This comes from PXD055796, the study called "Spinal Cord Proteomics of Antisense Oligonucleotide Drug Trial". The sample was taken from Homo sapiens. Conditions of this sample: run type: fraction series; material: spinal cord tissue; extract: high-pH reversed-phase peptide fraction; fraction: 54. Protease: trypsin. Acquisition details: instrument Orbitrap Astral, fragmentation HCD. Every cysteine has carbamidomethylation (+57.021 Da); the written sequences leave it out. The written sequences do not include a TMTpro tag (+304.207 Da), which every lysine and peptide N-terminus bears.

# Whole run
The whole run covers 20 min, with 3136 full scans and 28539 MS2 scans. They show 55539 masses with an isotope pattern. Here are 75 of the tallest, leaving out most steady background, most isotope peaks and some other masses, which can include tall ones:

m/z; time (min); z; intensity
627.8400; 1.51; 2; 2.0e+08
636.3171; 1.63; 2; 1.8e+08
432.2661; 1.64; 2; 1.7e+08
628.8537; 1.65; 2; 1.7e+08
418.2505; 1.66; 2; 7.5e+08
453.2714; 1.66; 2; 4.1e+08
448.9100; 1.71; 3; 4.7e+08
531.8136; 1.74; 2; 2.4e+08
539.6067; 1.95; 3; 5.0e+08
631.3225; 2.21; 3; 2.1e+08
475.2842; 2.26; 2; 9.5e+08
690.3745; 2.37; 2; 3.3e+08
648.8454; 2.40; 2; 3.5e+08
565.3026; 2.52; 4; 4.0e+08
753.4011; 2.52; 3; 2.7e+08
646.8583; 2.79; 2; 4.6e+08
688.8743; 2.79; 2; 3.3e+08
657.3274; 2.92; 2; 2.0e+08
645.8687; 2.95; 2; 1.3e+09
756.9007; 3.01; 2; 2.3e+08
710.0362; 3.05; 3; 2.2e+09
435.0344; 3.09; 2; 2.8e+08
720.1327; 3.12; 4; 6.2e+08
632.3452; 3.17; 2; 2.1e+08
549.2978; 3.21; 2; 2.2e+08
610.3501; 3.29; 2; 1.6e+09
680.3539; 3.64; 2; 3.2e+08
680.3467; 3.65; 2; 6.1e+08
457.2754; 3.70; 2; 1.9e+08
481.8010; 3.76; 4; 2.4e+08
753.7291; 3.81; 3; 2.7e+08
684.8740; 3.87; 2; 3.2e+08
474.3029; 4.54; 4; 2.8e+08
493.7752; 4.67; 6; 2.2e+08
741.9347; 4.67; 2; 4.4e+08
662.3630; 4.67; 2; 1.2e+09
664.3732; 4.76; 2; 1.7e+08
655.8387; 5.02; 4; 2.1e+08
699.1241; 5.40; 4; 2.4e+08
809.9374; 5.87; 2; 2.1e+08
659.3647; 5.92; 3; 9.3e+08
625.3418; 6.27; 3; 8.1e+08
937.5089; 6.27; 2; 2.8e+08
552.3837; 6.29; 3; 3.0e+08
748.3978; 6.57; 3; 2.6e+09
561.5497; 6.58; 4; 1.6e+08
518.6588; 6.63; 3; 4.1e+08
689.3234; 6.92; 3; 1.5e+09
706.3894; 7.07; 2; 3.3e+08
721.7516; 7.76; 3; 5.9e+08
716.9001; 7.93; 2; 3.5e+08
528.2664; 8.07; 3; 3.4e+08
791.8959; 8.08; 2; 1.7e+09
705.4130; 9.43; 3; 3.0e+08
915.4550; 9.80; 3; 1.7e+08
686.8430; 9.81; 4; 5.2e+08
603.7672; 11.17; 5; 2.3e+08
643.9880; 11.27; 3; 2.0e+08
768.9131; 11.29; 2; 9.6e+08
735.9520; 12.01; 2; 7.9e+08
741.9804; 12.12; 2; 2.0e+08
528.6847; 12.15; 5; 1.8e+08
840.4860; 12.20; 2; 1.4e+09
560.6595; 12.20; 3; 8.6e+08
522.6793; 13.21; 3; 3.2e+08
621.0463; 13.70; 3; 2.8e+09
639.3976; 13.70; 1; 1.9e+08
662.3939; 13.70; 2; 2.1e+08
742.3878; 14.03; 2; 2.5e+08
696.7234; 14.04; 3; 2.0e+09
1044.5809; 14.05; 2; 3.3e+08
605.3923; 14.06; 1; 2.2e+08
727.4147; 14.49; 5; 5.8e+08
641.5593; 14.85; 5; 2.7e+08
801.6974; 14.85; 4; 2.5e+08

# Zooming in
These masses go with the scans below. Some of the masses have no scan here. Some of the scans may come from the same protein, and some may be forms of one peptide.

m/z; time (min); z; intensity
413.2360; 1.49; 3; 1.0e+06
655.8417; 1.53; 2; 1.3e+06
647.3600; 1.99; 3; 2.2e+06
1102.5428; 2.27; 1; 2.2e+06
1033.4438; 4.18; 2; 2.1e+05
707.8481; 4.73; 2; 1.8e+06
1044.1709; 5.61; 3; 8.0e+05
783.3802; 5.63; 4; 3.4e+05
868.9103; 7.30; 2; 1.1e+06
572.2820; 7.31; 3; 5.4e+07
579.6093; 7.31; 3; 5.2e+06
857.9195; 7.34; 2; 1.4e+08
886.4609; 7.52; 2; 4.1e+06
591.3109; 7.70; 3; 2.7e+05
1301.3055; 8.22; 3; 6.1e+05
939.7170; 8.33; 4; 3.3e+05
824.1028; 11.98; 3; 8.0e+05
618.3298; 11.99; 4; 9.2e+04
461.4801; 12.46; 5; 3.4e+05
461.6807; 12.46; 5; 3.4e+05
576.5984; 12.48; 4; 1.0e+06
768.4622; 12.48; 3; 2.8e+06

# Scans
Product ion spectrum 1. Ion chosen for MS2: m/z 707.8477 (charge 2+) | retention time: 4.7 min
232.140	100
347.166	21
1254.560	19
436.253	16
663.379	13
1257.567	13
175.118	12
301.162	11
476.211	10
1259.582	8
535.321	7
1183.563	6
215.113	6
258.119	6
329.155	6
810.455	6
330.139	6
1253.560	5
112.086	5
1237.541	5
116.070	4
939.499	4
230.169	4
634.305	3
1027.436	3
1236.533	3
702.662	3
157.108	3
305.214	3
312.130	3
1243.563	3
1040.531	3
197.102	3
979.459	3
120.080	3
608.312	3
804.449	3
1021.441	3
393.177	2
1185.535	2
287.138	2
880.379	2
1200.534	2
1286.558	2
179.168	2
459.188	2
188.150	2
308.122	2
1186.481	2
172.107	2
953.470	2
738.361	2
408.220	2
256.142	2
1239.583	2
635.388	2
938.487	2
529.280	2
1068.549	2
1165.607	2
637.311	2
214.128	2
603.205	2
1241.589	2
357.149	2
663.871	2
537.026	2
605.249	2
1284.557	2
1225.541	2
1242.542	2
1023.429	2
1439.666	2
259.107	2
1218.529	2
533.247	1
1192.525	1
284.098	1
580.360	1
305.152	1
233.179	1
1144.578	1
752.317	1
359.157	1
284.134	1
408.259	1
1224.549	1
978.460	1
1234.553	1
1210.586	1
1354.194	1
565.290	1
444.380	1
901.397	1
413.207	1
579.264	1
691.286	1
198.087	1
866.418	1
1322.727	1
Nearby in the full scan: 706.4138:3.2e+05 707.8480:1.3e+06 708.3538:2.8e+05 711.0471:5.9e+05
Peak annotations:
m/z 175.118: y(1) +R
m/z 232.140: y(2) +G
m/z 347.166: y(3) +N[Deamidated]
m/z 476.211: y(4) +E
m/z 605.249: y(5) +E
m/z 752.317: y(6) +F
m/z 880.379: y(7) +Q
m/z 979.459: y(8) +V
m/z 436.253: b(1) +M
m/z 535.321: b(2) +V
m/z 663.379: b(3) +Q
m/z 810.455: b(4) +F
m/z 939.499: b(5) +E
m/z 1068.549: b(6) +E
m/z 1183.563: b(7) +N[Deamidated]
m/z 157.108: y(1)-H2O
m/z 214.128: y(2)-H2O
m/z 215.113: y(2)-NH3
m/z 329.155: y(3)-H2O
m/z 330.139: y(3)-NH3
m/z 459.188: y(4)-NH3
m/z 408.259: a(1)
m/z 635.388: a(3)
m/z 1040.531: a(6)
m/z 112.086: immonium R-NH3
m/z 120.080: immonium F
m/z 305.214: tag ion
Top candidate: MVQFEEN[Deamidated]GR
Probability correct: 99%

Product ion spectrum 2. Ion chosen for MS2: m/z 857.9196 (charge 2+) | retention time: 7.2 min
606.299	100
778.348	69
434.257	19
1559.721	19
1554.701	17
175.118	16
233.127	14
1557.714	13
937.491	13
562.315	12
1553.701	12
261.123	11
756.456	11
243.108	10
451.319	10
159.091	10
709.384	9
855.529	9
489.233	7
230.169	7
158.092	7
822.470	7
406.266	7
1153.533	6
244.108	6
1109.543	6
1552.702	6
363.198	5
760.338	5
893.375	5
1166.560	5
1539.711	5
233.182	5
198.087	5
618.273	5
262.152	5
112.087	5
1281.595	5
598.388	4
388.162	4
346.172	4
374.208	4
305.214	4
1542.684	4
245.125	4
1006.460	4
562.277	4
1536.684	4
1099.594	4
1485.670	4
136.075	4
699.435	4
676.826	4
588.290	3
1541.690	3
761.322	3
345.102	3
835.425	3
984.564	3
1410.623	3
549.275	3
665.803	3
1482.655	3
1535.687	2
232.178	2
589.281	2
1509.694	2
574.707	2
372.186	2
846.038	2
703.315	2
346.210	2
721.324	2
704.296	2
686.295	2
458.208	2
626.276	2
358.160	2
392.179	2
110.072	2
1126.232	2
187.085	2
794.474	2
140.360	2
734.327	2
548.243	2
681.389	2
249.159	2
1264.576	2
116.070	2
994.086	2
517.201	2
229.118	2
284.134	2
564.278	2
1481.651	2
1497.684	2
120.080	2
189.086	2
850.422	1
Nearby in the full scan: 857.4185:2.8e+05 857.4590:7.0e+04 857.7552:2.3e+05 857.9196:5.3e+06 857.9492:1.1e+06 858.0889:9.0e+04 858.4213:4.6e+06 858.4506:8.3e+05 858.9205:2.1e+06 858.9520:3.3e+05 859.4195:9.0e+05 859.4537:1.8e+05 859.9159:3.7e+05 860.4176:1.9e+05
Peak annotations:
m/z 175.118: y(1) +R
m/z 262.152: y(2) +S
m/z 363.198: y(3) +T
m/z 549.275: y(4) +W
m/z 606.299: y(5) +G
m/z 721.324: y(6) +D
m/z 778.348: y(7) +G
m/z 893.375: y(8) +D
m/z 1006.460: y(9) +L
m/z 1153.533: y(10) +F
m/z 1281.595: y(11) +Q
m/z 434.257: b(1) +E
m/z 562.315: b(2) +Q
m/z 709.384: b(3) +F
m/z 822.470: b(4) +L
m/z 937.491: b(5) +D
m/z 1109.543: b(7) +GD
m/z 1166.560: b(8) +G
m/z 158.092: y(1)-NH3
m/z 245.125: y(2)-NH3
m/z 346.172: y(3)-NH3
m/z 588.290: y(5)-H2O
m/z 703.315: y(6)-H2O
m/z 704.296: y(6)-NH3
m/z 760.338: y(7)-H2O
m/z 761.322: y(7)-NH3
m/z 406.266: a(1)
m/z 681.389: a(3)
m/z 794.474: a(4)
m/z 189.086: int(TS)
m/z 229.118: int(LD)
m/z 244.108: int(GW)
m/z 345.102: int(DGDG)
m/z 112.087: immonium R-NH3
m/z 120.080: immonium F
m/z 159.091: immonium W
m/z 305.214: tag ion
Top candidate: EQFLDGDGWTSR
Probability correct: 99%

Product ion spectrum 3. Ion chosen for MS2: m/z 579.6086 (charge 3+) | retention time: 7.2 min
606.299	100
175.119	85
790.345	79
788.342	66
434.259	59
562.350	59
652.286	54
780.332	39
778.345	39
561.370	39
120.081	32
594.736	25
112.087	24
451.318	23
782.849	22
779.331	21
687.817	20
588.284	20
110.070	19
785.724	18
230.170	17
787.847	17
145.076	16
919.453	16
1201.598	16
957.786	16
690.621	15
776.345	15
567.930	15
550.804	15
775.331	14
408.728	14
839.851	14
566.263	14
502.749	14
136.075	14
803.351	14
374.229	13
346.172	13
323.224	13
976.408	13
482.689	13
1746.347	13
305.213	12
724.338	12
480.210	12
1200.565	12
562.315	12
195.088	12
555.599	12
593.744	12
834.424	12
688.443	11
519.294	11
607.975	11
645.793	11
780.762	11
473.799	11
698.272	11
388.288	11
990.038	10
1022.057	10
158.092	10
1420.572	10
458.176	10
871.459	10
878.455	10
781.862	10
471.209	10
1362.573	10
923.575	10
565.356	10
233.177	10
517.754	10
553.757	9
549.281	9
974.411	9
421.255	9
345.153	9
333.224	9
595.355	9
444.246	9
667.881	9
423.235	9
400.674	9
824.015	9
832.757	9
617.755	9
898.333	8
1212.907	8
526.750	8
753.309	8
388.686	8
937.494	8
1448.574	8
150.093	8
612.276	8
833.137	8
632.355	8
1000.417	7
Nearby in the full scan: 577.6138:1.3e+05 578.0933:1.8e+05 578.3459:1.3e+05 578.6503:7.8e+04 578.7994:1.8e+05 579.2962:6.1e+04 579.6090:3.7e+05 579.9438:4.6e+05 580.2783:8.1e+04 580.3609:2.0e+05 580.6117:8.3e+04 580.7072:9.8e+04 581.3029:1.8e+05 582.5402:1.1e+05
Compared with scan 2, the neutral mass is about 21.98 Da heavier. Recurring here: scan 2's b(1), b(2), b(5), y(1), y(4) and y(5).
Peak annotations:
m/z 175.119: y(1) +R
m/z 549.281: y(4) +WTS
m/z 606.299: y(5) +G
m/z 400.674: y(7) 2+ +GD[Cation:Na]
m/z 458.176: y(8) 2+ +D
m/z 652.286: y(11) 2+ +QFL
m/z 434.259: b(1) +E
m/z 562.315: b(2) +Q
m/z 937.494: b(5) +FLD
m/z 158.092: y(1)-NH3
m/z 346.172: y(3)-NH3
m/z 588.284: y(5)-H2O
m/z 898.333: y(8)-NH3
m/z 345.153: int(GWT)
m/z 112.087: immonium R-NH3
m/z 120.081: immonium F
m/z 305.213: tag ion
Top candidate: EQFLDGDGWTSR and a sodium ion in place of a proton (+21.982 Da), position not fixed by the fragments
Probability correct: 90%

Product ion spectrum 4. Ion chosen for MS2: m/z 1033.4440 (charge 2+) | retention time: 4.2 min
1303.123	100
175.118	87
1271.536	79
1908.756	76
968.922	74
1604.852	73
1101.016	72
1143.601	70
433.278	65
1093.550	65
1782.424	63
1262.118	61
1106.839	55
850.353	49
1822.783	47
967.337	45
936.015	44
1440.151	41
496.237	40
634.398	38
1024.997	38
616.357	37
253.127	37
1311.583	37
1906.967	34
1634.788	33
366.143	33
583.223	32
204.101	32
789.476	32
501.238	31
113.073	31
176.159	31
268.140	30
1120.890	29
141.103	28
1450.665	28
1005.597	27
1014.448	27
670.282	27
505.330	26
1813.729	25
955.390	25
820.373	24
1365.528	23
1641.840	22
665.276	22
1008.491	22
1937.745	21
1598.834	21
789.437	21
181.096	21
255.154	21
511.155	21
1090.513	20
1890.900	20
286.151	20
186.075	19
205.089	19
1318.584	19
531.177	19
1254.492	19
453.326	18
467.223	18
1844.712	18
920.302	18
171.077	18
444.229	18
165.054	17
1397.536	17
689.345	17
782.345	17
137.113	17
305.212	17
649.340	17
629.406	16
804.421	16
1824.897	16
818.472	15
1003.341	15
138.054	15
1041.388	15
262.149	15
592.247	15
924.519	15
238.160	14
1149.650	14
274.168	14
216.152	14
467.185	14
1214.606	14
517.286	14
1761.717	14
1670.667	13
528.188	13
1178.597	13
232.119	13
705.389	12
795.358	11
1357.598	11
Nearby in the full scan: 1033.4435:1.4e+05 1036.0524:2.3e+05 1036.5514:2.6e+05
Peak annotations:
m/z 175.118: y(1) +R
m/z 592.247: y(4) +ECQ
m/z 1014.448: y(7) +FFQ
m/z 1271.536: y(9) +CP
m/z 433.278: b(1) +Q
m/z 795.358: b(4) +CSD
m/z 955.390: b(5) +C
m/z 286.151: y(2)-NH3
m/z 850.353: y(6)-NH3
m/z 1254.492: y(9)-NH3
m/z 305.212: tag ion
Top candidate: QCSDCPFFQECQR
Probability correct: 90%

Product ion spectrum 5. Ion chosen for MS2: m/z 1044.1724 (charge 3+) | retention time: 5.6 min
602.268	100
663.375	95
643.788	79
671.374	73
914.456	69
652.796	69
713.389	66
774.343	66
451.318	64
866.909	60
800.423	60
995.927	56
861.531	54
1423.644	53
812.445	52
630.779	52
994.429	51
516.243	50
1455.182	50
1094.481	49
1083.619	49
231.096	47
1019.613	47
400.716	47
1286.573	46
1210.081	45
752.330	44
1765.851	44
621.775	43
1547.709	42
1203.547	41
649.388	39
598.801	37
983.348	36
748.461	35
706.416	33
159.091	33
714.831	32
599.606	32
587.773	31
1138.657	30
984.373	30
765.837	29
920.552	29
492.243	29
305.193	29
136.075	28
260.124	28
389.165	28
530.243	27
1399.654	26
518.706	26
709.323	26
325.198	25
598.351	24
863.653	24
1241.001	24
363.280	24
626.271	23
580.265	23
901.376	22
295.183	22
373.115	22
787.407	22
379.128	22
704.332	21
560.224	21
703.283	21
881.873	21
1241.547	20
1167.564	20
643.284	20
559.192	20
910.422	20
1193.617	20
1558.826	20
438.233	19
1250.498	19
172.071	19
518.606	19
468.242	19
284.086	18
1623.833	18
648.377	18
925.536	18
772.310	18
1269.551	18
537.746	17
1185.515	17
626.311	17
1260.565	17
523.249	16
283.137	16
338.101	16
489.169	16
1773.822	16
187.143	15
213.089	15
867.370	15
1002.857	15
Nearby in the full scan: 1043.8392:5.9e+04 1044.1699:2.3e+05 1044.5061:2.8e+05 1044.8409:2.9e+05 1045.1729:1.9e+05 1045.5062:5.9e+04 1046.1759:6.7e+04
Peak annotations:
m/z 451.318: y(1) +K
m/z 598.351: y(2) +M[Oxidation]
m/z 713.389: y(3) +D
m/z 812.445: y(4) +V
m/z 925.536: y(5) +L
m/z 1083.619: y(7) +GT
m/z 671.374: b(3) +HTQ
m/z 800.423: b(4) +E
m/z 400.716: b(4) 2+
m/z 914.456: b(5) +N
m/z 537.746: b(6) 2+ +C
m/z 1203.547: b(7) +E
m/z 602.268: b(7) 2+
m/z 652.796: b(8) 2+ +T
m/z 1547.709: b(10) +WG
m/z 774.343: b(10) 2+
m/z 861.531: y(5)-CH4SO
m/z 1623.833: y(13)-NH3
m/z 1185.515: b(7)-H2O
m/z 1286.573: b(8)-H2O
m/z 643.788: b(8)-H2O 2+
m/z 765.837: b(10)-NH3 2+
m/z 1094.481: b(17)-H2O 2+
m/z 260.124: int(TGT)
m/z 389.165: int(ETGT)
m/z 159.091: immonium W
Top candidate: HTQENCETWGVNGETGTLVDM[Oxidation]K
Probability correct: 99%

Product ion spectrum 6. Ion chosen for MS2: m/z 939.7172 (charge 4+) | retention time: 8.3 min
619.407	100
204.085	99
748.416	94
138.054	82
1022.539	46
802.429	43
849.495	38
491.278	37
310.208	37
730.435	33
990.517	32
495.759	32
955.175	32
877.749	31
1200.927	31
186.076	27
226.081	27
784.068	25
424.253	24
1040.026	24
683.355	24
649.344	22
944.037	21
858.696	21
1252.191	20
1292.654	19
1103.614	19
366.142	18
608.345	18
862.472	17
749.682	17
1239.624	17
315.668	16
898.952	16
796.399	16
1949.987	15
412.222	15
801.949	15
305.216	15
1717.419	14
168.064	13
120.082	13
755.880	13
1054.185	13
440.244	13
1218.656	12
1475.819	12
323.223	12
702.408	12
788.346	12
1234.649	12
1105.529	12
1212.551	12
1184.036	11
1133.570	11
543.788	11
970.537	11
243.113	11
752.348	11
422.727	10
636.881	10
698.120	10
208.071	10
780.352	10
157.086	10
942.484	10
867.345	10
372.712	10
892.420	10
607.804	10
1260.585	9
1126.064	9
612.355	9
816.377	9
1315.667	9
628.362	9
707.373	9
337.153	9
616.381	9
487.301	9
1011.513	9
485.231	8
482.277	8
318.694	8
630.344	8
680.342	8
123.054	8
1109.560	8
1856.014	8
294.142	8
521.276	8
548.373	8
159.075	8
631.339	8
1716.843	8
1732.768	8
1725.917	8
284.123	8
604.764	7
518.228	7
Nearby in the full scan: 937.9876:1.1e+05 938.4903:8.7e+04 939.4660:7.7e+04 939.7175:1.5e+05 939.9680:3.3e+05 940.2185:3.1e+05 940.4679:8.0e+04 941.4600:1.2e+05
Peak annotations:
m/z 619.407: y(3) +PAK
m/z 310.208: y(3) 2+
m/z 849.495: y(5) +TE
m/z 636.881: y(9) 2+
m/z 491.278: b(2) +AD
m/z 649.344: b(4) +GT
m/z 748.416: b(5) +V
m/z 862.472: b(6) +N
m/z 990.517: b(7) +Q
m/z 1103.614: b(8) +I
m/z 730.435: y(4)-H2O
m/z 628.362: y(9)-NH3 2+
m/z 1856.014: y(15)-NH3
m/z 631.339: b(4)-H2O
m/z 138.054: oxonium HexNAc fragment
m/z 168.064: oxonium HexNAc-2H2O
m/z 186.076: oxonium HexNAc-H2O
m/z 204.085: oxonium HexNAc
m/z 366.142: oxonium HexHexNAc
m/z 898.952: Y4 4+
m/z 1022.539: Y1 3+
m/z 159.075: int(GT)
m/z 412.222: int(TPVN)
m/z 424.253: int(PVNL)
m/z 485.231: int(NQIE)
m/z 305.216: tag ion
Top candidate: ADGTVNQIEGEATPVN[Glycan:HexNAc2Hex3]LTEPAK isolated at M+1
Probability correct: 90%

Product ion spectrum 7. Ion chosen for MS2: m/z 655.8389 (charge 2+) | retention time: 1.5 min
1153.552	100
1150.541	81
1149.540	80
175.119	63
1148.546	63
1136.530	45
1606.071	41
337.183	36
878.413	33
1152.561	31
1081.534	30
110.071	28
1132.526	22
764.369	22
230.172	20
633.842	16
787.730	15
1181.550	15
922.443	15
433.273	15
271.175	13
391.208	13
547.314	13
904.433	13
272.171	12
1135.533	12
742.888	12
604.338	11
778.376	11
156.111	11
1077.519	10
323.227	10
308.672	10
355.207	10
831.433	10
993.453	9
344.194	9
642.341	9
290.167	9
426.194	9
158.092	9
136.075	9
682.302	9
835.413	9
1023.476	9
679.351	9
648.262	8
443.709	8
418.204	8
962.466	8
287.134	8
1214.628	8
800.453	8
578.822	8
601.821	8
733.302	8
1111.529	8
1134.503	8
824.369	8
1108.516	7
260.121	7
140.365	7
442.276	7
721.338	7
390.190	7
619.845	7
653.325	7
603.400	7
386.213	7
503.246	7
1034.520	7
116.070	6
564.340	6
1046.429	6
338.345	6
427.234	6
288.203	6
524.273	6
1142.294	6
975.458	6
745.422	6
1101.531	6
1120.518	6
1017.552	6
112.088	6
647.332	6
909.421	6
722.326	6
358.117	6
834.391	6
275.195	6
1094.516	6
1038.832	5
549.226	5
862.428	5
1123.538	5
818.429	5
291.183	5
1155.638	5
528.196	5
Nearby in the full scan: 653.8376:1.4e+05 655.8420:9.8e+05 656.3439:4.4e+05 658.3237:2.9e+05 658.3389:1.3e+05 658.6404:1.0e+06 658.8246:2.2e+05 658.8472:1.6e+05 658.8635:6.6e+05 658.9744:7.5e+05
Peak annotations:
m/z 175.119: y(1) +R
m/z 288.203: y(2) +I
m/z 604.338: y(6)
m/z 878.413: y(8) +NC
m/z 433.273: b(1) +Q
m/z 547.314: b(2) +N
m/z 764.369: b(4) +CG
m/z 835.413: b(5) +A
m/z 922.443: b(6) +S
m/z 1023.476: b(7) +T
m/z 158.092: y(1)-NH3
m/z 271.175: y(2)-NH3
m/z 904.433: b(6)-H2O
m/z 679.351: a(3)
m/z 647.332: parent-NH3 2+
m/z 112.088: immonium R-NH3
Top candidate: QNCGASTIR
Probability correct: 90%

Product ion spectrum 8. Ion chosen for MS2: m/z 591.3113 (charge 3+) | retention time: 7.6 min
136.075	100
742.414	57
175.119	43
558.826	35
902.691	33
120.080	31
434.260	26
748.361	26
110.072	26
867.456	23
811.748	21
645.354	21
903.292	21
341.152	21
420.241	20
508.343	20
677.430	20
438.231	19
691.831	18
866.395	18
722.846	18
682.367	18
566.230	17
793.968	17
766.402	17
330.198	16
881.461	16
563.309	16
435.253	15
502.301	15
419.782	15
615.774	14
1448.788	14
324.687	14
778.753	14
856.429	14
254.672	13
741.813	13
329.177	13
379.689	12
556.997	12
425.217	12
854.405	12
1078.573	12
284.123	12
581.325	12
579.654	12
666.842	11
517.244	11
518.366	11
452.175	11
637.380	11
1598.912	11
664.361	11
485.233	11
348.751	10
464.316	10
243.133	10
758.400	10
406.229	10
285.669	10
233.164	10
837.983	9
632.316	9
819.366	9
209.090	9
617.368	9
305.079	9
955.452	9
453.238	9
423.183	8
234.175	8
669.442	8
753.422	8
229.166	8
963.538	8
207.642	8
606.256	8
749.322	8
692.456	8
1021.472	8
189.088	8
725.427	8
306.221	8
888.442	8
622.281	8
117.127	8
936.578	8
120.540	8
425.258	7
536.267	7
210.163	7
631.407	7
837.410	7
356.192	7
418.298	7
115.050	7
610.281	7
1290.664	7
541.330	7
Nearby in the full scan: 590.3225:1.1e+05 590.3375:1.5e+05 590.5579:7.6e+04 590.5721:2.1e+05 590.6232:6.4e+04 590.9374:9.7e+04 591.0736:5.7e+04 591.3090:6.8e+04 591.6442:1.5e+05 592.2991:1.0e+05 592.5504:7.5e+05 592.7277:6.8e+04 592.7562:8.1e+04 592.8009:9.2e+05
Peak annotations:
m/z 175.119: y(1) +R
m/z 645.354: y(5)
m/z 742.414: y(6) +P
m/z 453.238: y(7) 2+ +Y
m/z 434.260: b(1) +E
m/z 581.325: b(2) +F
m/z 682.367: b(3) +T
m/z 753.422: b(4) +A
m/z 867.456: b(5) +N
m/z 888.442: y(7)-NH3
m/z 563.309: b(2)-H2O
m/z 664.361: b(3)-H2O
m/z 120.080: immonium F
m/z 136.075: immonium Y
Top candidate: EFTANYPEEIVR
Probability correct: 99%

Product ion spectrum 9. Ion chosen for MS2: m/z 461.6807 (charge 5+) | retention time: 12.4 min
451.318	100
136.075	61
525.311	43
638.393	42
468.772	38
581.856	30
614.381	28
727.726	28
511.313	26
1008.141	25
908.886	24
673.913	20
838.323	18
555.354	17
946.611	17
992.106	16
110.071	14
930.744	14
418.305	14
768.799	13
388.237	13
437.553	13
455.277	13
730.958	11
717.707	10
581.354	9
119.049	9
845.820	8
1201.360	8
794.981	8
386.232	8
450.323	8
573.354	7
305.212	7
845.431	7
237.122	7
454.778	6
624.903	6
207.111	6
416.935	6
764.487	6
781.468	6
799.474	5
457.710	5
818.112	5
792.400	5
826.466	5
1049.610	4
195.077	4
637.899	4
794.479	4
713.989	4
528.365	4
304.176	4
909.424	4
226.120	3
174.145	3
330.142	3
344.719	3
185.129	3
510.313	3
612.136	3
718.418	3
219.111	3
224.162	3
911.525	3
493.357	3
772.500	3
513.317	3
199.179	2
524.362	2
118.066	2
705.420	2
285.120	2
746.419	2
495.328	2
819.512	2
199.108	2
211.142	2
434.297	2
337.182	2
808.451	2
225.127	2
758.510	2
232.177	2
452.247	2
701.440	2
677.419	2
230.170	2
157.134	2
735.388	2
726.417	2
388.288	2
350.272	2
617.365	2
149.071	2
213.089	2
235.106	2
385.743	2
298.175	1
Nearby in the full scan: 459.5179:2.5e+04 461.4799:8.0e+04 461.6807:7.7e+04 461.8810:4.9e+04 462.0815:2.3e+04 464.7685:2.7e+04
Peak annotations:
m/z 451.318: y(1) +K
m/z 614.381: y(2) +Y
m/z 555.354: b(2) +IH
m/z 799.474: b(4) +PF
m/z 468.772: b(5) 2+ +H
m/z 1049.610: b(6) +I
m/z 525.311: b(6) 2+
m/z 581.856: b(7) 2+ +L
m/z 388.237: b(7) 3+
m/z 638.393: b(8) 2+ +I
m/z 673.913: b(9) 2+ +A
m/z 794.981: b(11) 2+ +LE
m/z 434.297: y(1)-NH3
m/z 826.466: y(4)-H2O
m/z 781.468: b(4)-H2O
m/z 157.134: int(IA-CO)
m/z 185.129: int(IA)
m/z 110.071: immonium H
m/z 136.075: immonium Y
m/z 305.212: tag ion
Top candidate: IHPFHILIALETYK isolated at M+1
Probability correct: 99%

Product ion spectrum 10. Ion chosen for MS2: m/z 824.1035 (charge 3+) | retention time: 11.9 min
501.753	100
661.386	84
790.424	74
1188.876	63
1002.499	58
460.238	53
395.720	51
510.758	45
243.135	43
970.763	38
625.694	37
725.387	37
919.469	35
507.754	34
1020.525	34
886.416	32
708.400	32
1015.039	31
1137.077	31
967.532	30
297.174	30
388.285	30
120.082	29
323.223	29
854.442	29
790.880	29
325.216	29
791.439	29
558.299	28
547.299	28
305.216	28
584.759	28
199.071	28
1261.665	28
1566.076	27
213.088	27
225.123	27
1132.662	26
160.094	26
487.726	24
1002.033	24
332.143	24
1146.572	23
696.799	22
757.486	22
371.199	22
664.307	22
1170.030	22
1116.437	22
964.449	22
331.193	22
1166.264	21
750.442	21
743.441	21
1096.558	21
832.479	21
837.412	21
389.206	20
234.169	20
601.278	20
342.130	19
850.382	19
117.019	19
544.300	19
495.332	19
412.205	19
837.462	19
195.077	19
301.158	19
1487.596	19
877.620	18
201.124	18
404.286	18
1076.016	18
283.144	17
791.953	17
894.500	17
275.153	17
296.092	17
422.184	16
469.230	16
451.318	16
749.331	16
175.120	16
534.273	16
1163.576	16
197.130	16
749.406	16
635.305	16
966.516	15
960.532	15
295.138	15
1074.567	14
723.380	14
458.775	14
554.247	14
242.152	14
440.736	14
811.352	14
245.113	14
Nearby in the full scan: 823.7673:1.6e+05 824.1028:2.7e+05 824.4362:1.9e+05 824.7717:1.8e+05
Peak annotations:
m/z 451.318: y(1) +K
m/z 725.387: y(3) +NC
m/z 854.442: y(4) +E
m/z 967.532: y(5) +I
m/z 1096.558: y(6) +E
m/z 661.386: b(3) +ENL
m/z 790.424: b(4) +E
m/z 919.469: b(5) +E
m/z 1020.525: b(6) +T
m/z 1261.665: b(8) +LQ
m/z 837.412: y(4)-NH3
m/z 1002.499: b(6)-H2O
m/z 305.216: tag ion
Top candidate: ENLEETLQLEIENCK
Probability correct: 99%

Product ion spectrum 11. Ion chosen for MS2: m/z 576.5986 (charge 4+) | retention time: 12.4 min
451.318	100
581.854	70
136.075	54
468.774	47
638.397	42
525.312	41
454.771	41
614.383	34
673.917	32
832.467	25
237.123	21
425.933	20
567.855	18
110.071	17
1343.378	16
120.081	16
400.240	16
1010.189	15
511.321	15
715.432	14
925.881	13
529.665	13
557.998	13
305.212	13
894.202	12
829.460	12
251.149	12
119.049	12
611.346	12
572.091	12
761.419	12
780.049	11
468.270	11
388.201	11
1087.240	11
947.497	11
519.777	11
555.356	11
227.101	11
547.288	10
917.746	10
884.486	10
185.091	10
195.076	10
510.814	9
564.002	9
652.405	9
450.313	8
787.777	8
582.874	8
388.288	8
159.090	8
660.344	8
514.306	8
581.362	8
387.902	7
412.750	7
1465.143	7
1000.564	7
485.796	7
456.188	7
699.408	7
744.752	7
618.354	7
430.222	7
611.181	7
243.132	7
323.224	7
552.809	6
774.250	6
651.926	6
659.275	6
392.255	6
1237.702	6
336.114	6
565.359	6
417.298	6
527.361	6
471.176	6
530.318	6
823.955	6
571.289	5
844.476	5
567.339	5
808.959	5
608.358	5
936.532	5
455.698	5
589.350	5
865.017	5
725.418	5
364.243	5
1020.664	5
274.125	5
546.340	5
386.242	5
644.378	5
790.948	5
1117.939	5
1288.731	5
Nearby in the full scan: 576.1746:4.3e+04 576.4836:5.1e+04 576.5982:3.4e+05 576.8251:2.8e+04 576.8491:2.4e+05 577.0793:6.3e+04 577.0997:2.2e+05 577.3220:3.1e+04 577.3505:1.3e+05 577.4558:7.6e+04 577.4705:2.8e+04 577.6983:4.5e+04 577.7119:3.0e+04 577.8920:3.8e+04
Peak annotations:
m/z 451.318: y(1) +K
m/z 614.383: y(2) +Y
m/z 715.432: y(3) +T
m/z 844.476: y(4) +E
m/z 555.356: b(2) +IH
m/z 652.405: b(3) +P
m/z 400.240: b(4) 2+ +F
m/z 936.532: b(5) +H
m/z 468.774: b(5) 2+
m/z 525.312: b(6) 2+ +I
m/z 581.854: b(7) 2+ +L
m/z 638.397: b(8) 2+ +I
m/z 425.933: b(8) 3+
m/z 673.917: b(9) 2+ +A
m/z 530.318: b(11) 3+ +LE
m/z 564.002: b(12) 3+ +T
m/z 618.354: b(13) 3+ +Y
m/z 527.361: a(2)
m/z 572.091: parent-H2O 4+
m/z 243.132: int(LE)
m/z 251.149: int(HI)
m/z 110.071: immonium H
m/z 120.081: immonium F
m/z 136.075: immonium Y
m/z 305.212: tag ion
Top candidate: IHPFHILIALETYK
Probability correct: 99%

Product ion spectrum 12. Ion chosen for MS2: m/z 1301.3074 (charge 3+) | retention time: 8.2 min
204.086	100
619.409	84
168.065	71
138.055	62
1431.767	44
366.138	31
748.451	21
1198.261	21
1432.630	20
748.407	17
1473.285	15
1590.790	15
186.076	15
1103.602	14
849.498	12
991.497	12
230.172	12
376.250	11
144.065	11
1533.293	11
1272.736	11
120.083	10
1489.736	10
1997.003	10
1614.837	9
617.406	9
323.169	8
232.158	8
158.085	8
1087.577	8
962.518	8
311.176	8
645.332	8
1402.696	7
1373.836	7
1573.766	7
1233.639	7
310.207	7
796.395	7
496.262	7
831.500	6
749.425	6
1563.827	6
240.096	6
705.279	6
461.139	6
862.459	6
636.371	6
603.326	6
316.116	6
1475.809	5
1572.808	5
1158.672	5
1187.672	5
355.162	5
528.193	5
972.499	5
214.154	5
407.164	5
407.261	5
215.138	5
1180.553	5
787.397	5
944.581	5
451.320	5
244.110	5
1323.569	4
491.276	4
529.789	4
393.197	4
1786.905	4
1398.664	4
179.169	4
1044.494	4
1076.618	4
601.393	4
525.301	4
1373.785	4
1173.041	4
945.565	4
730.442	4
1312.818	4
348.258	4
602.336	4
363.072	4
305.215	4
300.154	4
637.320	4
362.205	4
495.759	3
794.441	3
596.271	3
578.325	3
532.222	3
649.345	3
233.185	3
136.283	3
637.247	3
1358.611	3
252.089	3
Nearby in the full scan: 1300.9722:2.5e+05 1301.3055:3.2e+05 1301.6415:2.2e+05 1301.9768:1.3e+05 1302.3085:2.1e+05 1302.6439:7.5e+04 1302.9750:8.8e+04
Peak annotations:
m/z 451.320: y(1) +K
m/z 619.409: y(3) +PA
m/z 310.207: y(3) 2+
m/z 748.451: y(4) +E
m/z 849.498: y(5) +T
m/z 1076.618: y(7) +NL
m/z 1272.736: y(9) +PV
m/z 1373.785: y(10) +T
m/z 376.250: b(1) +A
m/z 491.276: b(2) +D
m/z 649.345: b(4) +GT
m/z 748.407: b(5) +V
m/z 862.459: b(6) +N
m/z 1103.602: b(8) +QI
m/z 1489.736: b(12)
m/z 1590.790: b(13) +T
m/z 1786.905: b(15) +PV
m/z 601.393: y(3)-H2O
m/z 730.442: y(4)-H2O
m/z 831.500: y(5)-H2O
m/z 944.581: y(6)-H2O
m/z 945.565: y(6)-NH3
m/z 1158.672: y(8)-NH3
m/z 972.499: b(7)-H2O
m/z 1573.766: b(13)-NH3
m/z 1997.003: b(17)-NH3
m/z 348.258: a(1)
m/z 138.055: oxonium HexNAc fragment
m/z 144.065: oxonium HexNAc fragment
m/z 168.065: oxonium HexNAc-2H2O
m/z 186.076: oxonium HexNAc-H2O
m/z 204.086: oxonium HexNAc
m/z 366.138: oxonium HexHexNAc
m/z 528.193: oxonium Hex2HexNAc
m/z 1198.261: Y4 3+
m/z 1431.767: Y0 2+
m/z 1533.293: Y1 2+
m/z 215.138: int(LT)
m/z 300.154: int(IEG)
m/z 525.301: int(PVNLT)
m/z 305.215: tag ion
Top candidate: ADGTVNQIEGEATPVNLTEPAK carrying about 1038 Da of N-glycan of unsettled composition, taking the precursor as the M+1 isotope peak
Probability correct: 90%

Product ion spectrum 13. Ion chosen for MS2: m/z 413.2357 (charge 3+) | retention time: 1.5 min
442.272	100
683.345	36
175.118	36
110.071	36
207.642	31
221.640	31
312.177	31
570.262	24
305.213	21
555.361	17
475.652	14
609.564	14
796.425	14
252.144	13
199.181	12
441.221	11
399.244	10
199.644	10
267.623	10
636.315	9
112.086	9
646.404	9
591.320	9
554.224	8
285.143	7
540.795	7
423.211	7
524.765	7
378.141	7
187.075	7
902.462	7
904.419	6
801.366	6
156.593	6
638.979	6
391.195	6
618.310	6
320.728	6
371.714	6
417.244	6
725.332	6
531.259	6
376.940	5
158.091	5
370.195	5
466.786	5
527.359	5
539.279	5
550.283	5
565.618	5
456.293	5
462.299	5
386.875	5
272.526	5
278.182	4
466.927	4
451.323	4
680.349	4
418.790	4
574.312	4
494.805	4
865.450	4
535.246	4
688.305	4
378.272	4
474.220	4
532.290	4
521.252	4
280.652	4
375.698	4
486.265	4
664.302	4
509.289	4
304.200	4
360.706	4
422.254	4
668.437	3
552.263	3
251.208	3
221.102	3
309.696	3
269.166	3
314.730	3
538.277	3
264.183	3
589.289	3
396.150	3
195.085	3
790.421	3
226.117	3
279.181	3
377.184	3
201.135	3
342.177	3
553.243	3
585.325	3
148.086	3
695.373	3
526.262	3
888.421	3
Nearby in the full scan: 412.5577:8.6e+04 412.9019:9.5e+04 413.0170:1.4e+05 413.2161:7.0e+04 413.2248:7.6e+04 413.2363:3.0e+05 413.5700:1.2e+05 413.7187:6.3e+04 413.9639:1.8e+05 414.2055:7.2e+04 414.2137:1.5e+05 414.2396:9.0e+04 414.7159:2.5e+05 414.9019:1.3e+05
Peak annotations:
m/z 175.118: y(1) +R
m/z 312.177: y(2) +H
m/z 156.593: y(2) 2+
m/z 441.221: y(3) +E
m/z 570.262: y(4) +E
m/z 683.345: y(5) +I
m/z 342.177: y(5) 2+
m/z 796.425: y(6) +L
m/z 442.272: b(1) +H
m/z 221.640: b(1) 2+
m/z 555.361: b(2) +L
m/z 278.182: b(2) 2+
m/z 668.437: b(3) +I
m/z 399.244: b(4) 2+ +E
m/z 532.290: b(6) 2+ +EH
m/z 158.091: y(1)-NH3
m/z 423.211: y(3)-H2O
m/z 553.243: y(4)-NH3
m/z 527.359: a(2)
m/z 378.141: int(EEH-H2O)
m/z 396.150: int(EEH)
m/z 110.071: immonium H
m/z 112.086: immonium R-NH3
m/z 305.213: tag ion
Top candidate: HLIEEHR
Probability correct: 98%

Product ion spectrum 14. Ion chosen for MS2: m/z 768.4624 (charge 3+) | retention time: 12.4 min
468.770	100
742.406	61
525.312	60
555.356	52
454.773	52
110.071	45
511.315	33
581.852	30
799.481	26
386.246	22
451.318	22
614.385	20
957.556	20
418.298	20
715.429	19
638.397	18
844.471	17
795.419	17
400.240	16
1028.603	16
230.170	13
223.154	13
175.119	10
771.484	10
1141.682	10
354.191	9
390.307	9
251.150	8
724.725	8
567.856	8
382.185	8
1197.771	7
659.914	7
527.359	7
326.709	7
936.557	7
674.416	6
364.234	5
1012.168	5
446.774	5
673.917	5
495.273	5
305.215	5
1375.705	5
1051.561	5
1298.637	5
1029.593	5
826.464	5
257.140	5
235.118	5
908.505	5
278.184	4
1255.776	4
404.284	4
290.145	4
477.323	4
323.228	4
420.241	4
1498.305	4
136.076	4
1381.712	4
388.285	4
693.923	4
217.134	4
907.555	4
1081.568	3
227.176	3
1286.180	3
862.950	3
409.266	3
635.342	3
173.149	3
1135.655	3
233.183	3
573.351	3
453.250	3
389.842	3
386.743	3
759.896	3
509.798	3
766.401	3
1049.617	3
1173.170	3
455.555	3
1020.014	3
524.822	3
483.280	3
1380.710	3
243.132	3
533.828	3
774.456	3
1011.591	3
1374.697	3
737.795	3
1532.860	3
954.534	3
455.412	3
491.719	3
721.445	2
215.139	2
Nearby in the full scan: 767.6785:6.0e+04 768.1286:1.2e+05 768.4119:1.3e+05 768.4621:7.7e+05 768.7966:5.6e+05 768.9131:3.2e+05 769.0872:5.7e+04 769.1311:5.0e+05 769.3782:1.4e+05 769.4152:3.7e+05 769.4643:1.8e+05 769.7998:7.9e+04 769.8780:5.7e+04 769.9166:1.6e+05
Same neutral mass as scan 11, in a different charge state and at about the same time. Shared peaks include scan 11's b(6) 2+, b(7) 2+, b(8) 2+, b(9) 2+, y(1), y(2), y(3) and y(4).
Peak annotations:
m/z 451.318: y(1) +K
m/z 614.385: y(2) +Y
m/z 715.429: y(3) +T
m/z 844.471: y(4) +E
m/z 957.556: y(5) +L
m/z 1028.603: y(6) +A
m/z 1141.682: y(7) +I
m/z 418.298: b(1) +I
m/z 555.356: b(2) +H
m/z 278.184: b(2) 2+
m/z 326.709: b(3) 2+ +P
m/z 799.481: b(4) +F
m/z 400.240: b(4) 2+
m/z 468.770: b(5) 2+ +H
m/z 1049.617: b(6) +I
m/z 525.312: b(6) 2+
m/z 581.852: b(7) 2+ +L
m/z 638.397: b(8) 2+ +I
m/z 673.917: b(9) 2+ +A
m/z 826.464: y(4)-H2O
m/z 721.445: b(10)-H2O 2+
m/z 390.307: a(1)
m/z 527.359: a(2)
m/z 771.484: a(4)
m/z 215.139: int(LE-CO)
m/z 223.154: int(HI-CO)
m/z 227.176: int(IL)
m/z 235.118: int(HP)
m/z 243.132: int(LE)
m/z 251.150: int(HI)
m/z 364.234: int(HIL)
m/z 382.185: int(HPF)
m/z 495.273: int(PFHI)
m/z 110.071: immonium H
m/z 136.076: immonium Y
m/z 305.215: tag ion
m/z 674.416: b(9) 2+ 13C
Top candidate: IHPFHILIALETYK
Probability correct: 99%

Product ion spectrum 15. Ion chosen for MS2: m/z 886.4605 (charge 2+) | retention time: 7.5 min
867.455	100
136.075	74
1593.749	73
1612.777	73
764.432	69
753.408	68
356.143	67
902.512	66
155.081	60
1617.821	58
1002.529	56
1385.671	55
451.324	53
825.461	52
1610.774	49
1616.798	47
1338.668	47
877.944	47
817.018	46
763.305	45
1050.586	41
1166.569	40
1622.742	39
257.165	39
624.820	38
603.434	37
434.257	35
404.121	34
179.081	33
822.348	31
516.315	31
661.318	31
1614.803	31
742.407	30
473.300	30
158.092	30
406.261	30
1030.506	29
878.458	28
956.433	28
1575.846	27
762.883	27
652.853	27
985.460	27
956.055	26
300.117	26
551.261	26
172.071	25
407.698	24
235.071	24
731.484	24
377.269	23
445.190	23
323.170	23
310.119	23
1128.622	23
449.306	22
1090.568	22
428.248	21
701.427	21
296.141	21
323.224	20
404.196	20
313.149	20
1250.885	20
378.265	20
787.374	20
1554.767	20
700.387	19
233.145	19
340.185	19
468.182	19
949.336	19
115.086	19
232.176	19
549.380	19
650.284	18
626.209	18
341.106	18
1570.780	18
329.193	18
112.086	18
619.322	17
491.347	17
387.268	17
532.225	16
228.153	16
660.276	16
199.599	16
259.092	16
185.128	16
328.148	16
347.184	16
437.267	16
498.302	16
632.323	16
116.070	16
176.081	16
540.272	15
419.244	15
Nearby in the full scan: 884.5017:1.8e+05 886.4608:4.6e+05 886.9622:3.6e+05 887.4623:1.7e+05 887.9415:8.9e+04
The same neutral mass as scan 8, in a different charge state and at about the same time. Shared peaks include that scan's b(1), b(4), b(5) and y(6).
Peak annotations:
m/z 387.268: y(3) +IVR
m/z 516.315: y(4) +E
m/z 742.407: y(6) +PE
m/z 1090.568: y(9) +ANY
m/z 1338.668: y(11) +FT
m/z 434.257: b(1) +E
m/z 753.408: b(4) +FTA
m/z 867.455: b(5) +N
m/z 1030.506: b(6) +Y
m/z 1385.671: b(9) +PEE
m/z 158.092: y(1)-NH3
m/z 257.165: y(2)-NH3
m/z 498.302: y(4)-H2O
m/z 661.318: y(11)-NH3 2+
m/z 406.261: a(1)
m/z 877.944: parent-NH3 2+
m/z 356.143: int(PEE)
m/z 112.086: immonium R-NH3
m/z 136.075: immonium Y
Top candidate: EFTANYPEEIVR
Probability correct: 99%

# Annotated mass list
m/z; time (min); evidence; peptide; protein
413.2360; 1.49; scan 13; HLIEEHR; RO60
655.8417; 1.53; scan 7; QNCGASTIR; CCT3
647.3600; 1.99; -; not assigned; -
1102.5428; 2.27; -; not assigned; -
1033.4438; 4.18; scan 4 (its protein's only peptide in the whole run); QCSDCPFFQECQR; MCF2L (rests on one peptide)
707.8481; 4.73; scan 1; MVQFEEN[Deamidated]GR; CCT3
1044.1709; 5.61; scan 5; HTQENCETWGVNGETGTLVDM[Oxidation]K; CCT3
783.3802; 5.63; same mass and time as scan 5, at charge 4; HTQENCETWGVNGETGTLVDM[Oxidation]K; CCT3
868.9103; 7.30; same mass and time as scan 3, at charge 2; EQFLDGDGWTSR, carrying a sodium ion in place of a proton (+21.982 Da) at an undetermined site; CALR
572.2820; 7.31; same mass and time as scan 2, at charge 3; EQFLDGDGWTSR; CALR
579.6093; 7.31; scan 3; EQFLDGDGWTSR with a sodium ion in place of a proton (+21.982 Da) (unlocalised); CALR
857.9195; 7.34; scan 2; EQFLDGDGWTSR; CALR
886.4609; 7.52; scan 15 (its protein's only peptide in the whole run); EFTANYPEEIVR; ABCA8 (rests on one peptide)
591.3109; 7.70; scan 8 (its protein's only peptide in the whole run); EFTANYPEEIVR; ABCA8 (rests on one peptide)
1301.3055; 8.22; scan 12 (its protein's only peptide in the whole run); ADGTVNQIEGEATPVNLTEPAK with an N-glycan of about 1038 Da, composition not settled, taking the precursor as the M+1 isotope peak; APOD (rests on one peptide)
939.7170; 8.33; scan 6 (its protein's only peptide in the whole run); ADGTVNQIEGEATPVN[Glycan:HexNAc2Hex3]LTEPAK isolated at M+1; APOD (rests on one peptide)
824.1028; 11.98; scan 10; ENLEETLQLEIENCK; RABEP1
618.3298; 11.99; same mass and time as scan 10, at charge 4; ENLEETLQLEIENCK; RABEP1
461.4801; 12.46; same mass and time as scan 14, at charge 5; IHPFHILIALETYK; RO60
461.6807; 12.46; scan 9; IHPFHILIALETYK isolated at M+1; RO60
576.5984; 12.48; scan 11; IHPFHILIALETYK; RO60
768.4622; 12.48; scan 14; IHPFHILIALETYK; RO60

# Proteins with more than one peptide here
- Scans 1, 5 and 7: 3 peptides of T-complex protein 1 subunit gamma (CCT3, P49368). These scans cover residues 182-190, 453-461 and 470-491 of its 545 residues.
- Scans 9, 11, 13 and 14: 2 peptides of RNA-binding protein RO60 (RO60, P10155). These scans cover residues 246-252 and 319-332 of its 538 residues.